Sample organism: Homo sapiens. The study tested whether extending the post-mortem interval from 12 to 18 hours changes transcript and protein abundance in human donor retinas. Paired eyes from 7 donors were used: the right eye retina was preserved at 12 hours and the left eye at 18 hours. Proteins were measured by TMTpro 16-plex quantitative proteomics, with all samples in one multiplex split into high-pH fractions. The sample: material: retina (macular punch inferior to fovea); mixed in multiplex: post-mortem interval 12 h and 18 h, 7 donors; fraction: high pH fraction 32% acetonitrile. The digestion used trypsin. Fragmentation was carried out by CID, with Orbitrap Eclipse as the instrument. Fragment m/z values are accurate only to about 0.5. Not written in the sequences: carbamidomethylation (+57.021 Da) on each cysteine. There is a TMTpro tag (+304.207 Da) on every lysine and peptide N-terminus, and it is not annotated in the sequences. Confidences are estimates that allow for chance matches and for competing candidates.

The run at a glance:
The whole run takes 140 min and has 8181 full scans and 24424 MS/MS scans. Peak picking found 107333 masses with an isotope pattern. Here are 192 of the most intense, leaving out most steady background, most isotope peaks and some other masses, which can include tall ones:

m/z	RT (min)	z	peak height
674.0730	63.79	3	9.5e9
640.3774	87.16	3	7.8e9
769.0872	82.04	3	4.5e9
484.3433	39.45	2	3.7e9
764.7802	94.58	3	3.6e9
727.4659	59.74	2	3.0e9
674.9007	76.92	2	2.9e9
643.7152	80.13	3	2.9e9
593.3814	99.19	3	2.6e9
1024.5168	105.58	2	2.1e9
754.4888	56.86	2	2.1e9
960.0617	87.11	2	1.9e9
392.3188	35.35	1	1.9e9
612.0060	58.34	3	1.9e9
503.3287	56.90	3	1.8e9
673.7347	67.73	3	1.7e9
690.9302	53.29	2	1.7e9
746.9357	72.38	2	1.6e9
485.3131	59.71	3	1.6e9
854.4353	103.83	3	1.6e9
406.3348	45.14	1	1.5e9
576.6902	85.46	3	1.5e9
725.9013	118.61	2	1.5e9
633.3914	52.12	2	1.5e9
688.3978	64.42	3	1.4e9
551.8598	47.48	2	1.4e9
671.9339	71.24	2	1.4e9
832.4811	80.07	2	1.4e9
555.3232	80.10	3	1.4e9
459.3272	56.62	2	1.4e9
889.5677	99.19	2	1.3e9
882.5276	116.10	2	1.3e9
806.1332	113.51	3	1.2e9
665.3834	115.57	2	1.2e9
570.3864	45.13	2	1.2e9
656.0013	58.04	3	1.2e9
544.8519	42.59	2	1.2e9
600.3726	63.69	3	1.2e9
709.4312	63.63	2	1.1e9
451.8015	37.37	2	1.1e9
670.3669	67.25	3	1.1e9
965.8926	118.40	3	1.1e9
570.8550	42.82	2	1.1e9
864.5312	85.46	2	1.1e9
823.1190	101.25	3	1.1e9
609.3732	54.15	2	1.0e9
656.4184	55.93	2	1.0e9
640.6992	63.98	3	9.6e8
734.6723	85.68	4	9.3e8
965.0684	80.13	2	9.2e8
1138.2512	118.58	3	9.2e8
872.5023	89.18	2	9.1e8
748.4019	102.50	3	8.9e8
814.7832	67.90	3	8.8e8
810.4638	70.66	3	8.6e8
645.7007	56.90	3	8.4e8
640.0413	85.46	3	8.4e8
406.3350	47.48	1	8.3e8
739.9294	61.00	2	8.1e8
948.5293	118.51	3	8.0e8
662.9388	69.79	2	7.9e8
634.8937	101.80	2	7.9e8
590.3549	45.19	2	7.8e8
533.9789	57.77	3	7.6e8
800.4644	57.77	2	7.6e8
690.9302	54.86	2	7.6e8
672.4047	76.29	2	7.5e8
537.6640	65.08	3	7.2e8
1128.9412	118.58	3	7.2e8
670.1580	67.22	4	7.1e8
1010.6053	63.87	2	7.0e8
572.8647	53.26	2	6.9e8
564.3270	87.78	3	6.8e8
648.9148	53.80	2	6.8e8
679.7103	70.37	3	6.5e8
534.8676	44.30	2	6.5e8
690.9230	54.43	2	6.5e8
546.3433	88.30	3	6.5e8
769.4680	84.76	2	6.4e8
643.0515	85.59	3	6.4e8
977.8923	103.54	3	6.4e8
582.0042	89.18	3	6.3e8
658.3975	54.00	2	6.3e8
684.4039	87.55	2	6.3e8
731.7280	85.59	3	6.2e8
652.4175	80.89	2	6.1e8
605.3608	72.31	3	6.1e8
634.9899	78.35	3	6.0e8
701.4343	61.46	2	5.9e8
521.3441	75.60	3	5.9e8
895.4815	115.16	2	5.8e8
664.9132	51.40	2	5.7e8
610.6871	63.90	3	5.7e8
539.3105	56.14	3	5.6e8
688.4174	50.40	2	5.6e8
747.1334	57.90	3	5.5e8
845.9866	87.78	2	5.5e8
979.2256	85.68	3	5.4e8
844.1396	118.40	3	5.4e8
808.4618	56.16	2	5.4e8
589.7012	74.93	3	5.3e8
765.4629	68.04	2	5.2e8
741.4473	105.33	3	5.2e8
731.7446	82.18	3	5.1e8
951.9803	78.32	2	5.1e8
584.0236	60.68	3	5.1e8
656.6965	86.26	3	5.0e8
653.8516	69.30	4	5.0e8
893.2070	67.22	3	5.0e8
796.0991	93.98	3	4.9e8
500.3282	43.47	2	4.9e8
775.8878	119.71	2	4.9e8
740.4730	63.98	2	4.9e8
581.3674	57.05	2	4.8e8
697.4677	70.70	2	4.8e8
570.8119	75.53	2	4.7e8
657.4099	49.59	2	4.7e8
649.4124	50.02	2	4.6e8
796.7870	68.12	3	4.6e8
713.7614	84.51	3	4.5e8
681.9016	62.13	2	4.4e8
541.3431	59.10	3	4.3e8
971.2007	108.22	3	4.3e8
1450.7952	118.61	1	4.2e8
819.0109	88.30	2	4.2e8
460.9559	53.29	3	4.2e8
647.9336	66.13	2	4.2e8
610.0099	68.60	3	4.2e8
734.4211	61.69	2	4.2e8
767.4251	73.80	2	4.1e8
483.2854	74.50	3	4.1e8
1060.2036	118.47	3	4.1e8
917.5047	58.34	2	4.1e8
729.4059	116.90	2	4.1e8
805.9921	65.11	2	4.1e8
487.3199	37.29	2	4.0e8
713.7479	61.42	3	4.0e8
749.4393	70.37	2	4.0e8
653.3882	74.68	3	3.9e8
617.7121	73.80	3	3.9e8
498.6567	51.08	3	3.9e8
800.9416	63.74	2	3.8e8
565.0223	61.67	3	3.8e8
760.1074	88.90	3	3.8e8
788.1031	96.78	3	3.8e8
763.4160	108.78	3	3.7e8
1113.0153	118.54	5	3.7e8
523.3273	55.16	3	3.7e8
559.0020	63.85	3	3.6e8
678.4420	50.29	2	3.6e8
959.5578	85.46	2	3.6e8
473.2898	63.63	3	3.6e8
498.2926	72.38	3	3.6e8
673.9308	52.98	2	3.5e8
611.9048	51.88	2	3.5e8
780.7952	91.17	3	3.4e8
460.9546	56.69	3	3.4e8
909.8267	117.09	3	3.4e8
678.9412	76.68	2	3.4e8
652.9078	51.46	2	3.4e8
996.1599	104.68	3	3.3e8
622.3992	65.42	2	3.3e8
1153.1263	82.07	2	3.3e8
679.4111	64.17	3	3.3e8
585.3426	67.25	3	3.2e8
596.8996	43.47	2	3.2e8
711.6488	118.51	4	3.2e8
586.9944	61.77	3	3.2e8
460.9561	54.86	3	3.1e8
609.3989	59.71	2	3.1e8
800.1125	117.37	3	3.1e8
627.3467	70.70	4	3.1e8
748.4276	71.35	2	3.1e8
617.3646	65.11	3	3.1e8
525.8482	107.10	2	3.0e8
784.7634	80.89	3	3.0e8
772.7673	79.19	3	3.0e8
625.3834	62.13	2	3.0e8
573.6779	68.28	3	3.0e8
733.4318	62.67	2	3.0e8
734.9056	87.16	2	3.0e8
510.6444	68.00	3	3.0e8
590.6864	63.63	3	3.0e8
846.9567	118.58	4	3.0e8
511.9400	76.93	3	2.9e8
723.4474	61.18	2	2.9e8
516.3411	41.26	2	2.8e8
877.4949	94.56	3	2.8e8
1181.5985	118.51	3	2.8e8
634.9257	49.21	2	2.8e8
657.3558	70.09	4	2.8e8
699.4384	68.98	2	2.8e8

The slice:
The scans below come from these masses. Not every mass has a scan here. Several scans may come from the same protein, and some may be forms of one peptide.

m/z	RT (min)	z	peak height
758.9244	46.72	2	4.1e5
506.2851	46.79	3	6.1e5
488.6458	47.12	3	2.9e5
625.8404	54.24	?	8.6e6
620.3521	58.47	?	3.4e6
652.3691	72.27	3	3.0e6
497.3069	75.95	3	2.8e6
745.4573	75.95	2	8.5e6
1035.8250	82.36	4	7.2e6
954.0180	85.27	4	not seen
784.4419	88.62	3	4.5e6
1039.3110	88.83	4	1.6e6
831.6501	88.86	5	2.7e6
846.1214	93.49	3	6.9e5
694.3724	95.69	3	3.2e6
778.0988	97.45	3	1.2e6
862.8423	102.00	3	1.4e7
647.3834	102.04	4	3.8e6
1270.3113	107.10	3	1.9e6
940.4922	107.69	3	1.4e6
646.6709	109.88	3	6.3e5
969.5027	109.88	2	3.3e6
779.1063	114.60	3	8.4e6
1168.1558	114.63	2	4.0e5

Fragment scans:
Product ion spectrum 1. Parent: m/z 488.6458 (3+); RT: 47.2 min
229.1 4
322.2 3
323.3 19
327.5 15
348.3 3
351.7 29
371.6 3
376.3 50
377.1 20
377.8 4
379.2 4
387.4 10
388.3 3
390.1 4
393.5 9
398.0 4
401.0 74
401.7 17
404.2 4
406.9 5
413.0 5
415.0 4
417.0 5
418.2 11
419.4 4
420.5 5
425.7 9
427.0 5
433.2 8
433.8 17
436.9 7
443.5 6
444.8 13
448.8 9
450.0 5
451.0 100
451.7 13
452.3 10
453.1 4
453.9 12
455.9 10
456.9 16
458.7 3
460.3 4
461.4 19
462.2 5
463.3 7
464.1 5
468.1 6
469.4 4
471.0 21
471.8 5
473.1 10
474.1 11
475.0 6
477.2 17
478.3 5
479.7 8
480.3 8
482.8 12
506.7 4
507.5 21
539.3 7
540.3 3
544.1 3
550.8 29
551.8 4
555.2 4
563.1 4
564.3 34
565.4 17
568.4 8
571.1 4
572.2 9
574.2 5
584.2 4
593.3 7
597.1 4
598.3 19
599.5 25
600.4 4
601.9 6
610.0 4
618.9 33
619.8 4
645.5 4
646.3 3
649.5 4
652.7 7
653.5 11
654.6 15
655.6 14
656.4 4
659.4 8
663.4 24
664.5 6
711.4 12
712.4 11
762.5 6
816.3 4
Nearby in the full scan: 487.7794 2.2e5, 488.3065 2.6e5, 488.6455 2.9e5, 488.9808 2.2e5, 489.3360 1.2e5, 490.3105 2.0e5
Ion assignments: 564.3 -> y2, 663.4 -> y3, 762.5 -> y4, 539.3 -> b2, 351.7 -> b3++, 401.0 -> b4++, 451.0 -> b5++, 507.5 -> b6++, 482.8 -> p-H2O+++, 565.4 -> y2 M+1, 664.5 -> y3 M+1
Call: PHYVVIK, 95%

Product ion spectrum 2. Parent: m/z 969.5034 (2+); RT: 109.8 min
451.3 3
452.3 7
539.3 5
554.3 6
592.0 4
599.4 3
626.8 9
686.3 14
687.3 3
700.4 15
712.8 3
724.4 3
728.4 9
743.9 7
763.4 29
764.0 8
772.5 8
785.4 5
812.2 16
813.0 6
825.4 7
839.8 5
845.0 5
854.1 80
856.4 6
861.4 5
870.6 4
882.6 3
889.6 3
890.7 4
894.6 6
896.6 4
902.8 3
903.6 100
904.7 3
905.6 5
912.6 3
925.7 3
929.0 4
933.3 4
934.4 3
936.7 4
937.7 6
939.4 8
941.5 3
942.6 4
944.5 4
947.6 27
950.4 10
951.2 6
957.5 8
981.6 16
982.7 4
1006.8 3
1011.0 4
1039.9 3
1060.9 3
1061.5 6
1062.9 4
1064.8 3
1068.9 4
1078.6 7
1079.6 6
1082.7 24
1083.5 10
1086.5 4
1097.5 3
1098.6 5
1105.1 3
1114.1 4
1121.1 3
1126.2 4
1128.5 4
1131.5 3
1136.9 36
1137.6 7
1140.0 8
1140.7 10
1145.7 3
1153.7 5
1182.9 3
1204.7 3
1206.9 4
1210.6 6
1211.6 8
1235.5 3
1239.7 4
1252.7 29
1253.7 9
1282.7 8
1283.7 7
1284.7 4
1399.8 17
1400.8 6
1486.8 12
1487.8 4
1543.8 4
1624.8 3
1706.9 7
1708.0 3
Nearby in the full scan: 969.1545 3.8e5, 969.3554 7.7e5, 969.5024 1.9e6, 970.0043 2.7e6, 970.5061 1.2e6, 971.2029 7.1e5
Ion assignments: 539.3 -> y5, 686.3 -> y6, 856.4 -> y8, 957.5 -> y9, 1153.7 -> y11, 1210.6 -> y12, 599.4 -> b2, 728.4 -> b3, 785.4 -> b4, 882.6 -> b5, 981.6 -> b6, 1082.7 -> b7, 1252.7 -> b9, 1399.8 -> b10, 1543.8 -> b12, 1706.9 -> b13, 939.4 -> y9-H2O, 700.4 -> a3, 1486.8 -> b11 or y14, 687.3 -> y6 M+1, 982.7 -> b6 M+1, 1253.7 -> b9 M+1, 1400.8 -> b10 M+1, 1708.0 -> b13 M+1
Call: FFEGPVTGIFSGYVN, 99%

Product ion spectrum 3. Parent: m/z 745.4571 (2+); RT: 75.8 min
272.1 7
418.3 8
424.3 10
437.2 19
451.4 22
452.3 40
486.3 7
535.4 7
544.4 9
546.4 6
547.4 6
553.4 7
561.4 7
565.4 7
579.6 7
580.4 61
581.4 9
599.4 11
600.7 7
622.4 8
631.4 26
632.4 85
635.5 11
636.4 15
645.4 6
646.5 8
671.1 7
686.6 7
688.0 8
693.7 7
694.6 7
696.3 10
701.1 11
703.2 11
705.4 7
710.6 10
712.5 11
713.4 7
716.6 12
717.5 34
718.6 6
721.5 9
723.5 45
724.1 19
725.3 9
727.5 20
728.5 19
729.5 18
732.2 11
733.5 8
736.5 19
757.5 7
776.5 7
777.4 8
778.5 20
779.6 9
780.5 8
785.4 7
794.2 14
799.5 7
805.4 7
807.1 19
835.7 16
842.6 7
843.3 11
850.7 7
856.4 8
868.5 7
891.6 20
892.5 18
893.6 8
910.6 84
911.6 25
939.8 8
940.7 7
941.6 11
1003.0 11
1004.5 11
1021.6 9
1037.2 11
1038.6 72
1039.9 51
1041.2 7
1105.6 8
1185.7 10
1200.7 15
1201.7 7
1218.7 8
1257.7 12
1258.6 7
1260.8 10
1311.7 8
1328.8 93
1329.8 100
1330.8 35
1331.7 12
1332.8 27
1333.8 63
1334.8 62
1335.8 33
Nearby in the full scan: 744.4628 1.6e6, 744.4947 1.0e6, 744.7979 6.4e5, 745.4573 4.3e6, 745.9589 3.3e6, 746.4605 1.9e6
Ion assignments: 272.1 -> y2, 486.3 -> y4, 599.4 -> y5, 712.5 -> y6, 910.6 -> y8, 1038.6 -> y9, 452.3 -> b1, 580.4 -> b2, 778.5 -> b4, 891.6 -> b5, 1004.5 -> b6, 1105.6 -> b7, 1218.7 -> b8, 694.6 -> y6-H2O, 1021.6 -> y9-NH3, 1200.7 -> b8-H2O, 424.3 -> a1, 736.5 -> p-H2O++, 779.6 -> b4 M+1, 911.6 -> y8 M+1
Call: FQPTLLTLPR, 99%

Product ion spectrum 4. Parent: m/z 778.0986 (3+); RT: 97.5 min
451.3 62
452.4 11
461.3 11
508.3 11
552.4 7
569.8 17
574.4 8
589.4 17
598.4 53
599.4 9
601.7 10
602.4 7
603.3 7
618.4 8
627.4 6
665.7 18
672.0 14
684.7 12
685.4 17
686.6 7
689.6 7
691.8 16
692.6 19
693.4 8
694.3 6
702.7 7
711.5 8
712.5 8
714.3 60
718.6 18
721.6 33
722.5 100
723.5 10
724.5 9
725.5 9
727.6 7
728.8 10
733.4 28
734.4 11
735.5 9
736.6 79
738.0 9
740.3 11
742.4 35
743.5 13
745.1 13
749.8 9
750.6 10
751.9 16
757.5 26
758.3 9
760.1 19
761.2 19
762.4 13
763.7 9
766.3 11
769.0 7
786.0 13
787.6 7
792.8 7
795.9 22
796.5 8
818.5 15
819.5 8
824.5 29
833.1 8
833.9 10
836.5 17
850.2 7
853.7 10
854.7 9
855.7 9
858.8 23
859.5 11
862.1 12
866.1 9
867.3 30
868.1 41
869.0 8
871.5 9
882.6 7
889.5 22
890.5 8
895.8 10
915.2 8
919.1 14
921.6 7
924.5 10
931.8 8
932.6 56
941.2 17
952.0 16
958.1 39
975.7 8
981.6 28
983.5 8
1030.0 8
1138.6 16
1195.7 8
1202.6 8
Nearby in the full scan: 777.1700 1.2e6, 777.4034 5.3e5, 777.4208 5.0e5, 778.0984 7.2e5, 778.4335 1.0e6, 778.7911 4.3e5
Ion assignments: 451.3 -> y1, 598.4 -> y2, 685.4 -> y3, 742.4 -> y4, 889.5 -> y5, 751.9 -> y11++, 733.4 -> b3, 552.4 -> b7++, 1202.6 -> b8, 722.5 -> b10++, 824.5 -> b12++, 868.1 -> b13++, 871.5 -> y5-H2O, 932.6 -> b14-H2O++, 452.4 -> y1 M+1, 599.4 -> y2 M+1, 686.6 -> y3 M+1, 734.4 -> b3 M+1, 743.5 -> y4 M+1, 890.5 -> y5 M+1
Call: ELWPSADVQIFGSFK, 90%

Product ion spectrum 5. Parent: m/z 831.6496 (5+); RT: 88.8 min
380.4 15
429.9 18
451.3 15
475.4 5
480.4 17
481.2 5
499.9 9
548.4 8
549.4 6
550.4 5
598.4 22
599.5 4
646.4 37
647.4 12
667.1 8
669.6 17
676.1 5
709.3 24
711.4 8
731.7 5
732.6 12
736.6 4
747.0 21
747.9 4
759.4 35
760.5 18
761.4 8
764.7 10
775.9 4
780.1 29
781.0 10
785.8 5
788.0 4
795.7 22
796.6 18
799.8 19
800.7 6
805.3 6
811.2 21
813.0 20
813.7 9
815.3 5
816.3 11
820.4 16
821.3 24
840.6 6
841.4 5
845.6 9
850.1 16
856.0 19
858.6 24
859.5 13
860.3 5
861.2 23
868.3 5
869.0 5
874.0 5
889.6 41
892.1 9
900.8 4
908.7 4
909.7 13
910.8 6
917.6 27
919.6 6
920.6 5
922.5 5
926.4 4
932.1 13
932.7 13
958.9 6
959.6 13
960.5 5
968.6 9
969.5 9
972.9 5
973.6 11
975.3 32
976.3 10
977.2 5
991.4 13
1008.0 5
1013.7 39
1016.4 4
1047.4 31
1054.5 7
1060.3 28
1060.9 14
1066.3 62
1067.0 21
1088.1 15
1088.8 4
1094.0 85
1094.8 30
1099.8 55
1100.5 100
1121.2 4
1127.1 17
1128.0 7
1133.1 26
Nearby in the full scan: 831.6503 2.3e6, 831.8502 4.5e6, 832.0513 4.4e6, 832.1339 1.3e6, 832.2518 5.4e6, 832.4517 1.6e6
Ion assignments: 451.3 -> y1, 548.4 -> y2, 889.6 -> y21+++, 975.3 -> y23+++, 1066.3 -> y26+++, 1099.8 -> y27+++, 475.4 -> b2, 646.4 -> b4, 759.4 -> b5, 858.6 -> b6, 959.6 -> b7, 840.6 -> b6-H2O, 647.4 -> b4 M+1, 760.5 -> b5 M+1, 859.5 -> b6 M+1, 960.5 -> b7 M+1
Call: AVGNIVTGTDEQTQVVLNCDALSHFPALLTHPK, 99%

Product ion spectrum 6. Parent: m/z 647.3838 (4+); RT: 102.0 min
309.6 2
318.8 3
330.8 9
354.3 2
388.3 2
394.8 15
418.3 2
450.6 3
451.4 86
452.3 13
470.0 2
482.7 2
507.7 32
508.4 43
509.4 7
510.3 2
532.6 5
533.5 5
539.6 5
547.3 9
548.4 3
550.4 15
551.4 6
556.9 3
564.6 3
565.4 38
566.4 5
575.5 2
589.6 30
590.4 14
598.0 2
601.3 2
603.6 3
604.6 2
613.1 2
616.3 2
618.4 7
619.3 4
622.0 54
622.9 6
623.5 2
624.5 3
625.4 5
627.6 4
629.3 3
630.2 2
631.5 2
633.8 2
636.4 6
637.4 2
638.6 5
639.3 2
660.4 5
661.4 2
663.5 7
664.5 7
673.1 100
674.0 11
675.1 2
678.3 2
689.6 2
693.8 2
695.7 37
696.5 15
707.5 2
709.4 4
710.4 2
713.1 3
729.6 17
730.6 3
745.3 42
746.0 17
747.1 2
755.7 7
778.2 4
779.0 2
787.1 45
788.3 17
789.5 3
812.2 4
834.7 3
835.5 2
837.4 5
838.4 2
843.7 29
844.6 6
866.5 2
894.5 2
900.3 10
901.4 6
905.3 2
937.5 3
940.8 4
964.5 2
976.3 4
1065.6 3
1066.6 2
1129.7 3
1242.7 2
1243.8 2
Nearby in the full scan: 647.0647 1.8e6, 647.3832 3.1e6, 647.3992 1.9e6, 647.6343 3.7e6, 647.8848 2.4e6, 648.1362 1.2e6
Ion assignments: 451.4 -> y1, 508.4 -> y2, 636.4 -> y3, 707.5 -> y4, 624.5 -> y10++, 673.1 -> y11++, 729.6 -> y12++, 787.1 -> y13++, 843.7 -> y14++, 900.3 -> y15++, 547.3 -> b3, 660.4 -> b4, 330.8 -> b4++, 394.8 -> b5++, 1129.7 -> b8, 565.4 -> b8++, 1242.7 -> b9, 622.0 -> b9++, 618.4 -> y3-H2O, 452.3 -> y1 M+1, 509.4 -> y2 M+1, 548.4 -> b3 M+1, 637.4 -> y3 M+1, 661.4 -> b4 M+1, 1243.8 -> b9 M+1
Call: GANIQLLDLPGIIEGAAQGK, 99%

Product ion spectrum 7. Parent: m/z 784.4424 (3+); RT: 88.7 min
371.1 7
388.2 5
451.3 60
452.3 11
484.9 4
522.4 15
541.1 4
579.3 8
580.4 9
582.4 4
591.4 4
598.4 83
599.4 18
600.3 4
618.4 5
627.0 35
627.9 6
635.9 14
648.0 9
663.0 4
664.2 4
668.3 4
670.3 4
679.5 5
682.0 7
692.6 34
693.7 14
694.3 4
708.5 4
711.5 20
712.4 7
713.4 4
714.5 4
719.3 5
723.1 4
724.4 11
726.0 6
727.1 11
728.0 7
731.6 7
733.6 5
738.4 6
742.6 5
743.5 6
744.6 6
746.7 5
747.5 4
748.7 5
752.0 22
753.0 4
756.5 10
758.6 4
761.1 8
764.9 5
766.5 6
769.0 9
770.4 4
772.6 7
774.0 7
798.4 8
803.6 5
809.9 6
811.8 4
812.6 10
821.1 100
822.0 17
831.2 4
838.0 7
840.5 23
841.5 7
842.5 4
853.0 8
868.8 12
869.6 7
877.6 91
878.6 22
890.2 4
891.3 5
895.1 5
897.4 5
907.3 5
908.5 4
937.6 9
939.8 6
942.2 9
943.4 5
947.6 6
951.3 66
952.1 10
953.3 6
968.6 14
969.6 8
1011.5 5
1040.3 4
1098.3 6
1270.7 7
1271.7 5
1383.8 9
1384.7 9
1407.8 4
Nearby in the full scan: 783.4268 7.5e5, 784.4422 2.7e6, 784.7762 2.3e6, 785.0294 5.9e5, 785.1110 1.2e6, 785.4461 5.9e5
Ion assignments: 451.3 -> y1, 598.4 -> y2, 711.5 -> y3, 968.6 -> y5, 897.4 -> b6, 1011.5 -> b7, 1270.7 -> b10, 635.9 -> b10++, 1383.8 -> b11, 692.6 -> b11++, 821.1 -> b13++, 877.6 -> b14++, 951.3 -> b15++, 942.2 -> b15-H2O++, 580.4 -> b3 or y2-H2O, 627.0 -> b10-H2O++ or y8++, 756.5 -> y11++ or b12++, 840.5 -> y4 or b5, 452.3 -> y1 M+1, 599.4 -> y2 M+1, 712.4 -> y3 M+1, 969.6 -> y5 M+1, 1271.7 -> b10 M+1, 1384.7 -> b11 M+1
Call: SSTFIGNSTAIQELFK, 99%

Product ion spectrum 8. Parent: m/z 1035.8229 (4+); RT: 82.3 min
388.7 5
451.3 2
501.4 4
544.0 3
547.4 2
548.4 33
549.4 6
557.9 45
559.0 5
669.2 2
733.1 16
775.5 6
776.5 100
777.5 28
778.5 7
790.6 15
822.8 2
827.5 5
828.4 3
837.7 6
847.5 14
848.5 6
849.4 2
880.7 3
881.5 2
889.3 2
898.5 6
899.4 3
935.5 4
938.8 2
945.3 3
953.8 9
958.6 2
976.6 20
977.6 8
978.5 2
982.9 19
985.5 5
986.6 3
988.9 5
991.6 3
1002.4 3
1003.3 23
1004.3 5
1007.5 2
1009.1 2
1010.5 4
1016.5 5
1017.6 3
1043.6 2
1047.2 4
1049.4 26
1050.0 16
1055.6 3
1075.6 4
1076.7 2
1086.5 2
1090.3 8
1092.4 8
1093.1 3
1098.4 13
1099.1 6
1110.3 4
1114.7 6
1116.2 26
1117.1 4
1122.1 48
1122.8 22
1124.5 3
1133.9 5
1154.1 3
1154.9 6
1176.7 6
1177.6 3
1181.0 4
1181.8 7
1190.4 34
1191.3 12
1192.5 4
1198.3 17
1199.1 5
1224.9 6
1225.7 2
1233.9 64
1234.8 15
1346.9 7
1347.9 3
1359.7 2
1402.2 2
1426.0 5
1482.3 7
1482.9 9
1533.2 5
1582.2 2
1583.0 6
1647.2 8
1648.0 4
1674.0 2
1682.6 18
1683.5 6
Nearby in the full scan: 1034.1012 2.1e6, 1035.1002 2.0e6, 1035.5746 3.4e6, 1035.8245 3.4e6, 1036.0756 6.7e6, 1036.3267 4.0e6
Ion assignments: no ion series assigned
Call: no reliable match

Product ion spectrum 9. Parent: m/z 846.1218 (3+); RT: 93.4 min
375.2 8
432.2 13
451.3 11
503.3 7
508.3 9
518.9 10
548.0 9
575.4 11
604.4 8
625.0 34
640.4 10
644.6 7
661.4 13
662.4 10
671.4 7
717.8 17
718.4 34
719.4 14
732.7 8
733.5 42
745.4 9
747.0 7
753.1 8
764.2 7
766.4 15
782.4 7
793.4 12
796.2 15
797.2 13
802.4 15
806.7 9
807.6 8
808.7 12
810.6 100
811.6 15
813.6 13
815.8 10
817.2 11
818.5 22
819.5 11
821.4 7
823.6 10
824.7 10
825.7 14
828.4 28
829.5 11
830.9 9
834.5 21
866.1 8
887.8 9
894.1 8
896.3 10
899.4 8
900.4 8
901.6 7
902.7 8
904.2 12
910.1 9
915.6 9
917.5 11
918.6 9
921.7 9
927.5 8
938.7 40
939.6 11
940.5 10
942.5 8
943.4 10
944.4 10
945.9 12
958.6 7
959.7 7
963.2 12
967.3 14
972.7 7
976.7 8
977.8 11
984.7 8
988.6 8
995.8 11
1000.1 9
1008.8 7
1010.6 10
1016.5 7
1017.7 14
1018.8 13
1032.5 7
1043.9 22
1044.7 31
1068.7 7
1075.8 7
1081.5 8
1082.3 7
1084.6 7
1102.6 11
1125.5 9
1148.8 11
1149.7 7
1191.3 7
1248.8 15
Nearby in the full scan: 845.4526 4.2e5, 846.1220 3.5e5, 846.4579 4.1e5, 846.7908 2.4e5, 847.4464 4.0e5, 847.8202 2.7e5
Ion assignments: 375.2 -> y3, 432.2 -> y4, 503.3 -> y5, 604.4 -> y6, 661.4 -> y7, 718.4 -> y8, 917.5 -> y10, 988.6 -> y11, 1102.6 -> y12, 984.7 -> y20++, 640.4 -> b3, 921.7 -> b6, 1248.8 -> b9, 625.0 -> b9++, 810.6 -> b12++, 910.1 -> b14++, 938.7 -> b15++, 967.3 -> b16++, 1017.7 -> b17++, 1081.5 -> b19++, 899.4 -> y10-H2O, 1084.6 -> y12-H2O, 808.7 -> y16++ or b5, 900.4 -> y18++ or y10-NH3
Call: TYAPALDLVWNAAQGGTAGSLR, 99%

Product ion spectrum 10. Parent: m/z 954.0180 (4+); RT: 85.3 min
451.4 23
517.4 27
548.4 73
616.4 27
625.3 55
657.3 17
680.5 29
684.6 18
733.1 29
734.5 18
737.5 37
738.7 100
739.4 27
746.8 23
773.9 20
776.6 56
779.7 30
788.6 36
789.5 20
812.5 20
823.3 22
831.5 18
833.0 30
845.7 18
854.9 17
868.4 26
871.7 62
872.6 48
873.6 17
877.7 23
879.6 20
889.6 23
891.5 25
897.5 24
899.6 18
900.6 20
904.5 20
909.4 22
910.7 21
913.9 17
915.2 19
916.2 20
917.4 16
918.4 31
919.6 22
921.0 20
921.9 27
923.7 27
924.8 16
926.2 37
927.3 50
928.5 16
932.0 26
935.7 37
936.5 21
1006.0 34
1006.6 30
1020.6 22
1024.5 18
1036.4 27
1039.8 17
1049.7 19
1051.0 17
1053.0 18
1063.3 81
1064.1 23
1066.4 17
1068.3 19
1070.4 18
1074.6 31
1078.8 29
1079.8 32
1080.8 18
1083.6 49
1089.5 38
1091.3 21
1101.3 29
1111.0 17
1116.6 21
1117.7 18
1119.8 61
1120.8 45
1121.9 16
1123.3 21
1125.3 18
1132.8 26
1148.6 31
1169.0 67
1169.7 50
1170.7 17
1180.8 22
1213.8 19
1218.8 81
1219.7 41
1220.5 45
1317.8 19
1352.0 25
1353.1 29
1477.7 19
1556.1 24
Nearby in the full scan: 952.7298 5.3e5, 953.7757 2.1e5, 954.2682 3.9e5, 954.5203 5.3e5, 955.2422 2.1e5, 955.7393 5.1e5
Relative to scan 5, the neutral mass is about 341.17 Da lighter. The peaks in common include that scan's y1 and y2. Shifted by that mass: that scan's b6 to 517.4 (b2 here).
Ion assignments: 451.4 -> y1, 548.4 -> y2, 899.6 -> y5, 1083.6 -> y7, 1180.8 -> y8, 733.1 -> y10++, 926.2 -> y14++, 1006.0 -> y15++, 1063.3 -> y16++, 1119.8 -> y17++, 1169.0 -> y18++, 1218.8 -> y19++, 517.4 -> b2, 776.6 -> b5, 891.5 -> b6, 1020.6 -> b7, 1148.6 -> b8, 1039.8 -> b16++, 1089.5 -> b27+++
Call: IVTGTDEQTQVVLNCDALSHFPALLTHPK, 99%

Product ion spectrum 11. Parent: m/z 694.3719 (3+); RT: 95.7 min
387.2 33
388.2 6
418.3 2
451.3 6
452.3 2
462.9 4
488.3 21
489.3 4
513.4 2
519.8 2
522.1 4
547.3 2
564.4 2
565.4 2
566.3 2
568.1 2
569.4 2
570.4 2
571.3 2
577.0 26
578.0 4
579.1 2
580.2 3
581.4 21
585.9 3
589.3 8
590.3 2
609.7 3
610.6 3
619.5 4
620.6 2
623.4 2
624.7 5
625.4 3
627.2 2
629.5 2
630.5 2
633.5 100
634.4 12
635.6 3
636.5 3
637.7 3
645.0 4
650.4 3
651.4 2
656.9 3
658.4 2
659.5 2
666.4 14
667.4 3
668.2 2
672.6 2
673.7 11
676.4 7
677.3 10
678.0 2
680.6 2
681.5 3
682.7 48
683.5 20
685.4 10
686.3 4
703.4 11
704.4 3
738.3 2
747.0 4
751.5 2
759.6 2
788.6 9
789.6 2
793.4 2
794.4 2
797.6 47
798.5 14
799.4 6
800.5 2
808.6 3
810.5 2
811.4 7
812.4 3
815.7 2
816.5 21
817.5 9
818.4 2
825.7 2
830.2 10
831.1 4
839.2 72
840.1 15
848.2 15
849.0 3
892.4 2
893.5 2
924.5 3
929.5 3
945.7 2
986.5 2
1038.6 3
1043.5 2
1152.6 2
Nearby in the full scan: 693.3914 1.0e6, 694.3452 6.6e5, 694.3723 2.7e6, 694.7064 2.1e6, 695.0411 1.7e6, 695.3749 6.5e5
Ion assignments: 387.2 -> y3, 488.3 -> y4, 589.3 -> y5, 703.4 -> y6, 816.5 -> y7, 929.5 -> y8, 1043.5 -> y9, 811.4 -> b4, 924.5 -> b5, 1038.6 -> b6, 1152.6 -> b7, 577.0 -> b7++, 633.5 -> b8++, 797.6 -> b11++, 848.2 -> b12++, 571.3 -> y5-H2O, 685.4 -> y6-H2O, 793.4 -> b4-H2O, 788.6 -> b11-H2O++, 839.2 -> b12-H2O++, 388.2 -> y3 M+1, 489.3 -> y4 M+1, 590.3 -> y5 M+1, 704.4 -> y6 M+1, 812.4 -> b4 M+1, 817.5 -> y7 M+1
Call: MFVELNNLLNTTPDR, 99%

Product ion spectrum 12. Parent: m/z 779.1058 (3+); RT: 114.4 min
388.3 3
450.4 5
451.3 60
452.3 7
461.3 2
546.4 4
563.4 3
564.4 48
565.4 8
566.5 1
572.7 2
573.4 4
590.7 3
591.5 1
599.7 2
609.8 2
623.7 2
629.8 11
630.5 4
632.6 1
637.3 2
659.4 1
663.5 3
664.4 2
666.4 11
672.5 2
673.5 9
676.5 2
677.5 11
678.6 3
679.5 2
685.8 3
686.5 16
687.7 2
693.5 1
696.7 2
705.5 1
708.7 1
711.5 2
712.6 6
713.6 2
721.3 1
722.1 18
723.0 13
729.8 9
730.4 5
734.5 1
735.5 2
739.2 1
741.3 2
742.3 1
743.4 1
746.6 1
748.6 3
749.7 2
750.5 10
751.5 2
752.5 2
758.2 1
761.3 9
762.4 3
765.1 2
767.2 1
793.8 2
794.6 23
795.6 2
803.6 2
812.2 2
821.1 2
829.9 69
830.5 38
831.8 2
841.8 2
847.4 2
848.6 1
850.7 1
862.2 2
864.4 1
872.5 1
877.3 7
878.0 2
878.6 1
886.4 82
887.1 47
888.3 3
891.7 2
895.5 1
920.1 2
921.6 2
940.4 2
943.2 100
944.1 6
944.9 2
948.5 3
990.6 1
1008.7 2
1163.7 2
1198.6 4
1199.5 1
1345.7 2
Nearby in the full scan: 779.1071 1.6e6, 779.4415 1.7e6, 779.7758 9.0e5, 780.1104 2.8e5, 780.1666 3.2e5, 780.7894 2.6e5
Ion assignments: 451.3 -> y1, 564.4 -> y2, 677.5 -> y3, 748.6 -> y4, 948.5 -> b6, 1198.6 -> b8, 599.7 -> b8++, 1345.7 -> b9, 673.5 -> b9++, 729.8 -> b10++, 794.6 -> b11++, 829.9 -> b12++, 886.4 -> b13++, 943.2 -> b14++, 546.4 -> y2-H2O, 821.1 -> b12-H2O++, 452.3 -> y1 M+1, 565.4 -> y2 M+1, 678.6 -> y3 M+1, 749.7 -> y4 M+1, 1199.5 -> b8 M+1
Call: GQEDLTSYFLEALLK, 99%

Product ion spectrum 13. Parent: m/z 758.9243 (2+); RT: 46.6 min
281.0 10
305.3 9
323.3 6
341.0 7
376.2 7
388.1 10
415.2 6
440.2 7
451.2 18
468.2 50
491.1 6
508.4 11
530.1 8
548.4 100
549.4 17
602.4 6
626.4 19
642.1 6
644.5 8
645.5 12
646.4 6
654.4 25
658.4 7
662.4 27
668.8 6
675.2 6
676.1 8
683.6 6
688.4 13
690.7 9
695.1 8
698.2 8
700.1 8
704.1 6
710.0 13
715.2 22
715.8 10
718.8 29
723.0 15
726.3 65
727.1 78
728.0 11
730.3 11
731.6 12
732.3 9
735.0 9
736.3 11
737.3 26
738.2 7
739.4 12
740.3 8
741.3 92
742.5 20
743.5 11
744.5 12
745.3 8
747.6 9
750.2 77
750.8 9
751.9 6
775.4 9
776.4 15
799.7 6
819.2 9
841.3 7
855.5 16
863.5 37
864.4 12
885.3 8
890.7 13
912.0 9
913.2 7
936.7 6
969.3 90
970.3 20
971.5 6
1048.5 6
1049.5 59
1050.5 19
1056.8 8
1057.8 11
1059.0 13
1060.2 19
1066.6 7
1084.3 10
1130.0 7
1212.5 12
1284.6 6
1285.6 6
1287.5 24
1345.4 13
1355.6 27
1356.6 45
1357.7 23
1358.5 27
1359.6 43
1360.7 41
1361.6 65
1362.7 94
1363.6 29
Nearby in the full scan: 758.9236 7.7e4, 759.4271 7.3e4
Ion assignments: 451.2 -> y1, 548.4 -> y2, 662.4 -> y3, 776.4 -> y4, 863.5 -> y5, 1049.5 -> y6, 468.2 -> b1, 654.4 -> b2, 741.3 -> b3, 855.5 -> b4, 969.3 -> b5, 1066.6 -> b6, 1048.5 -> b6-H2O, 440.2 -> a1, 626.4 -> a2, 750.2 -> p-H2O++, 549.4 -> y2 M+1, 864.4 -> y5 M+1, 970.3 -> b5 M+1, 1050.5 -> y6 M+1
Call: YWSNNPK, 99%

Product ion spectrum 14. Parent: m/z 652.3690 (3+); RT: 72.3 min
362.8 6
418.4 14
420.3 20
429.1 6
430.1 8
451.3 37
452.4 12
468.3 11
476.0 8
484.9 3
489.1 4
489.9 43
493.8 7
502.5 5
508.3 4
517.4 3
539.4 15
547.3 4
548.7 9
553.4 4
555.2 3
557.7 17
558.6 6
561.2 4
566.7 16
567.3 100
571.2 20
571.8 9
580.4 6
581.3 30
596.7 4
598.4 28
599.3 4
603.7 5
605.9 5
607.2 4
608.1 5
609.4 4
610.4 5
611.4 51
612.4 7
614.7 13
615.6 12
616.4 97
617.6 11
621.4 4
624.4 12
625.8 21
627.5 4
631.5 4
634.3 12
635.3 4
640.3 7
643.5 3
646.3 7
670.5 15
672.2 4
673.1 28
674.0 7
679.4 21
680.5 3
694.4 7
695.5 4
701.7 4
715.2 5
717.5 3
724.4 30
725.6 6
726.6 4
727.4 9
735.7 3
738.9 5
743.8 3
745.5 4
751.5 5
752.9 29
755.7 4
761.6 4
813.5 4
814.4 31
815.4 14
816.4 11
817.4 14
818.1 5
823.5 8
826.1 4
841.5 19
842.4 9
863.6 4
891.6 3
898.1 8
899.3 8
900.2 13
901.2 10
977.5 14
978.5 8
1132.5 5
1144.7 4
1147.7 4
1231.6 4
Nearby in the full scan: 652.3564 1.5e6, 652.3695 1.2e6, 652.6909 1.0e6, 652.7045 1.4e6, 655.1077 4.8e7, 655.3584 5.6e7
Ion assignments: 451.3 -> y1, 611.4 -> y2, 724.4 -> y3, 823.5 -> y4, 418.4 -> b1, 1132.5 -> b7, 566.7 -> b7++, 1231.6 -> b8, 616.4 -> b8++, 673.1 -> b9++, 752.9 -> b10++, 612.4 -> y2 M+1, 725.6 -> y3 M+1
Call: IPWDSTQVICK, 90%

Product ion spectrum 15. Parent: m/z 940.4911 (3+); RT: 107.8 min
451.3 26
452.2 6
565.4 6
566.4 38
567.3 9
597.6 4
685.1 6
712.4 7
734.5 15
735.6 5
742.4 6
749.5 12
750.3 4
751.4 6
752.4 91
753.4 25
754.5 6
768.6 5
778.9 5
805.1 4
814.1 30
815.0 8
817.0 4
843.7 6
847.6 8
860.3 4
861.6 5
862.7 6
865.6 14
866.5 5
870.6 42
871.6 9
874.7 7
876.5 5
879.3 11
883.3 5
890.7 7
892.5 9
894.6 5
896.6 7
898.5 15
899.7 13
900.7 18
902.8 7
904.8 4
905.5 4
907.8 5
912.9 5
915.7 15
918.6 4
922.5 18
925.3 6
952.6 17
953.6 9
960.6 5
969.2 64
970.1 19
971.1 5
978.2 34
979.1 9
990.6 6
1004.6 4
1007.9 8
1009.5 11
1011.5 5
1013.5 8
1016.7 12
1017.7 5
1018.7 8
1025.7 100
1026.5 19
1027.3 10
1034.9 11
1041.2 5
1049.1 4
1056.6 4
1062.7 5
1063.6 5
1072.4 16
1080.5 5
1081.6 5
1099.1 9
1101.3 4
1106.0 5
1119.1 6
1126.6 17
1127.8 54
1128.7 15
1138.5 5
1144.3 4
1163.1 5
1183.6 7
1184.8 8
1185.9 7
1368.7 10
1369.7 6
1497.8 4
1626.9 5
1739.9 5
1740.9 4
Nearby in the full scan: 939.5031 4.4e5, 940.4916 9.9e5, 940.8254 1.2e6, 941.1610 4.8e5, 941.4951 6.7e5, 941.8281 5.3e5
Ion assignments: 451.3 -> y1, 566.4 -> y2, 752.4 -> y3, 865.6 -> y4, 952.6 -> y5, 1080.5 -> y6, 565.4 -> b2, 712.4 -> b3, 898.5 -> b4, 1013.5 -> b5, 1126.6 -> b6, 1183.6 -> b7, 1368.7 -> b9, 1497.8 -> b10, 749.5 -> b10++, 1626.9 -> b11, 814.1 -> b11++, 1739.9 -> b12, 870.6 -> b12++, 978.2 -> b14++, 1034.9 -> b15++, 1127.8 -> b16++, 734.5 -> y3-H2O, 1063.6 -> y6-NH3, 969.2 -> b14-H2O++, 1025.7 -> b15-H2O++, 452.2 -> y1 M+1, 567.3 -> y2 M+1, 735.6 -> y3-H2O M+1, 753.4 -> y3 M+1, 866.5 -> y4 M+1, 953.6 -> y5 M+1, 1369.7 -> b9 M+1, 1740.9 -> b12 M+1
Call: LM(ox)FWDLGGQEELQSLWDK, 99%

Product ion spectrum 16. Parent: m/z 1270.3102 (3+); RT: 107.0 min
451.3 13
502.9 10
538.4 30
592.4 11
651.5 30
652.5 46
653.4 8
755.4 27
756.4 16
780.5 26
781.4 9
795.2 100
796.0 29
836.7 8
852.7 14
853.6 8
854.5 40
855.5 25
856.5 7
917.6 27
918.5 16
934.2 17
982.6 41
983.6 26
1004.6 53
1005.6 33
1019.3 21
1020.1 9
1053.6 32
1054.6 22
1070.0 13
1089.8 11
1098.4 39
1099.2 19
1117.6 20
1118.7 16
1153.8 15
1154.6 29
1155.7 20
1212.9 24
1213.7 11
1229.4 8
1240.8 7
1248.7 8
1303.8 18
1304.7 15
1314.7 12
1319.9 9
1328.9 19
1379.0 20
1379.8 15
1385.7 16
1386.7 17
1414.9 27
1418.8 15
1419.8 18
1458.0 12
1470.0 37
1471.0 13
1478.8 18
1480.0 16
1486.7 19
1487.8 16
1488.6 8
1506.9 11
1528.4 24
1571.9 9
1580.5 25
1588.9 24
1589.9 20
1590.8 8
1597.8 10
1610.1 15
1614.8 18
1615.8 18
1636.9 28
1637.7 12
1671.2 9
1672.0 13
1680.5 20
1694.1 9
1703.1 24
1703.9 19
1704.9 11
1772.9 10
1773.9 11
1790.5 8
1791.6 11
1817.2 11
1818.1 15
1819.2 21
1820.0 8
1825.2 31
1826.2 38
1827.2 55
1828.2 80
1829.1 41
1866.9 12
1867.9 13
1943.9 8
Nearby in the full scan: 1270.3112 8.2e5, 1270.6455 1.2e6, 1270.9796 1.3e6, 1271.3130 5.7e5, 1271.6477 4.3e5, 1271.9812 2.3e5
Ion assignments: 451.3 -> y1, 538.4 -> y2, 651.5 -> y3, 780.5 -> y4, 917.6 -> y5, 1004.6 -> y6, 502.9 -> y6++, 1117.6 -> y7, 1303.8 -> y8, 652.5 -> y8++, 1418.8 -> y9, 1588.9 -> y11, 795.2 -> y11++, 1703.9 -> y12, 852.7 -> y12++, 1866.9 -> y13, 934.2 -> y13++, 1019.3 -> y15++, 1098.4 -> y17++, 1212.9 -> y19++, 1379.0 -> y22++, 592.4 -> b2, 755.4 -> b3, 854.5 -> b4, 982.6 -> b5, 1154.6 -> b7, 1314.7 -> b8, 1385.7 -> b9, 1486.7 -> b10, 1614.8 -> b11, 1772.9 -> b13, 1571.9 -> y11-NH3, 1597.8 -> b11-NH3, 1053.6 -> b6 or b16++, 756.4 -> b3 M+1, 781.4 -> y4 M+1, 855.5 -> b4 M+1, 918.5 -> y5 M+1, 983.6 -> b5 M+1, 1005.6 -> y6 M+1, 1118.7 -> y7 M+1, 1155.7 -> b7 M+1, 1304.7 -> y8 M+1, 1386.7 -> b9 M+1, 1487.8 -> b10 M+1, 1589.9 -> y11 M+1, 1615.8 -> b11 M+1, 1704.9 -> y12 M+1, 1773.9 -> b13 M+1, 1867.9 -> y13 M+1
Call: TWYVQATCATQGTGLYDGLDWLSHELSK, 99%

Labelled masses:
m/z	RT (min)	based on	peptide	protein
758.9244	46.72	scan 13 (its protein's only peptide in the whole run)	YWSNNPK	IGSF11 (rests on one peptide)
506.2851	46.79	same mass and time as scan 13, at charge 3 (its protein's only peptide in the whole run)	YWSNNPK	IGSF11 (rests on one peptide)
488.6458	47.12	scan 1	PHYVVIK	RALGAPA1
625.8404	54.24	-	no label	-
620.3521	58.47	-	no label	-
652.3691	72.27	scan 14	IPWDSTQVICK	PODXL2
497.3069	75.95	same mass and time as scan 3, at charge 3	FQPTLLTLPR	SERPING1
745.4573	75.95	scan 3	FQPTLLTLPR	SERPING1
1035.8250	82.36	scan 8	no label	-
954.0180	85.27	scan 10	IVTGTDEQTQVVLNCDALSHFPALLTHPK	KPNA4
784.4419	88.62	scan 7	SSTFIGNSTAIQELFK	TUBB3
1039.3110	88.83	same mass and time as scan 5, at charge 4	AVGNIVTGTDEQTQVVLNCDALSHFPALLTHPK	KPNA4
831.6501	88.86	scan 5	AVGNIVTGTDEQTQVVLNCDALSHFPALLTHPK	KPNA4
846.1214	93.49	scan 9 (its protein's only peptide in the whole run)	TYAPALDLVWNAAQGGTAGSLR	USP40 (rests on one peptide)
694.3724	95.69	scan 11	MFVELNNLLNTTPDR	ELP6
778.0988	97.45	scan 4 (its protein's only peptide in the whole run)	ELWPSADVQIFGSFK	TENT4B (rests on one peptide)
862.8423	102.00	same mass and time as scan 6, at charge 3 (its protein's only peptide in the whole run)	GANIQLLDLPGIIEGAAQGK	DRG2 (rests on one peptide)
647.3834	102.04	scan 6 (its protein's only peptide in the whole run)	GANIQLLDLPGIIEGAAQGK	DRG2 (rests on one peptide)
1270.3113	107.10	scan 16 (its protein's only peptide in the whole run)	TWYVQATCATQGTGLYDGLDWLSHELSK	ARF5 (rests on one peptide)
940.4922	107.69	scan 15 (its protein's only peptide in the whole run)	LM(ox)FWDLGGQEELQSLWDK	ARFRP1 (rests on one peptide)
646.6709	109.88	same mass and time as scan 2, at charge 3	FFEGPVTGIFSGYVN	CSE1L
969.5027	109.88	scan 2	FFEGPVTGIFSGYVN	CSE1L
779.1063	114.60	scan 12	GQEDLTSYFLEALLK	RALGAPA1
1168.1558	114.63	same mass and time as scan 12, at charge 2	GQEDLTSYFLEALLK	RALGAPA1

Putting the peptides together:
- Scans 1 and 12: 2 peptides of Ral GTPase-activating protein subunit alpha-1 (RALGAPA1, Q6GYQ0). These scans cover residues 202-216 and 276-282 of its 2036 residues.
- Scans 5 and 10: 2 peptides of Importin subunit alpha-3 (KPNA4, O00629). These scans cover residues 307-339 of its 521 residues.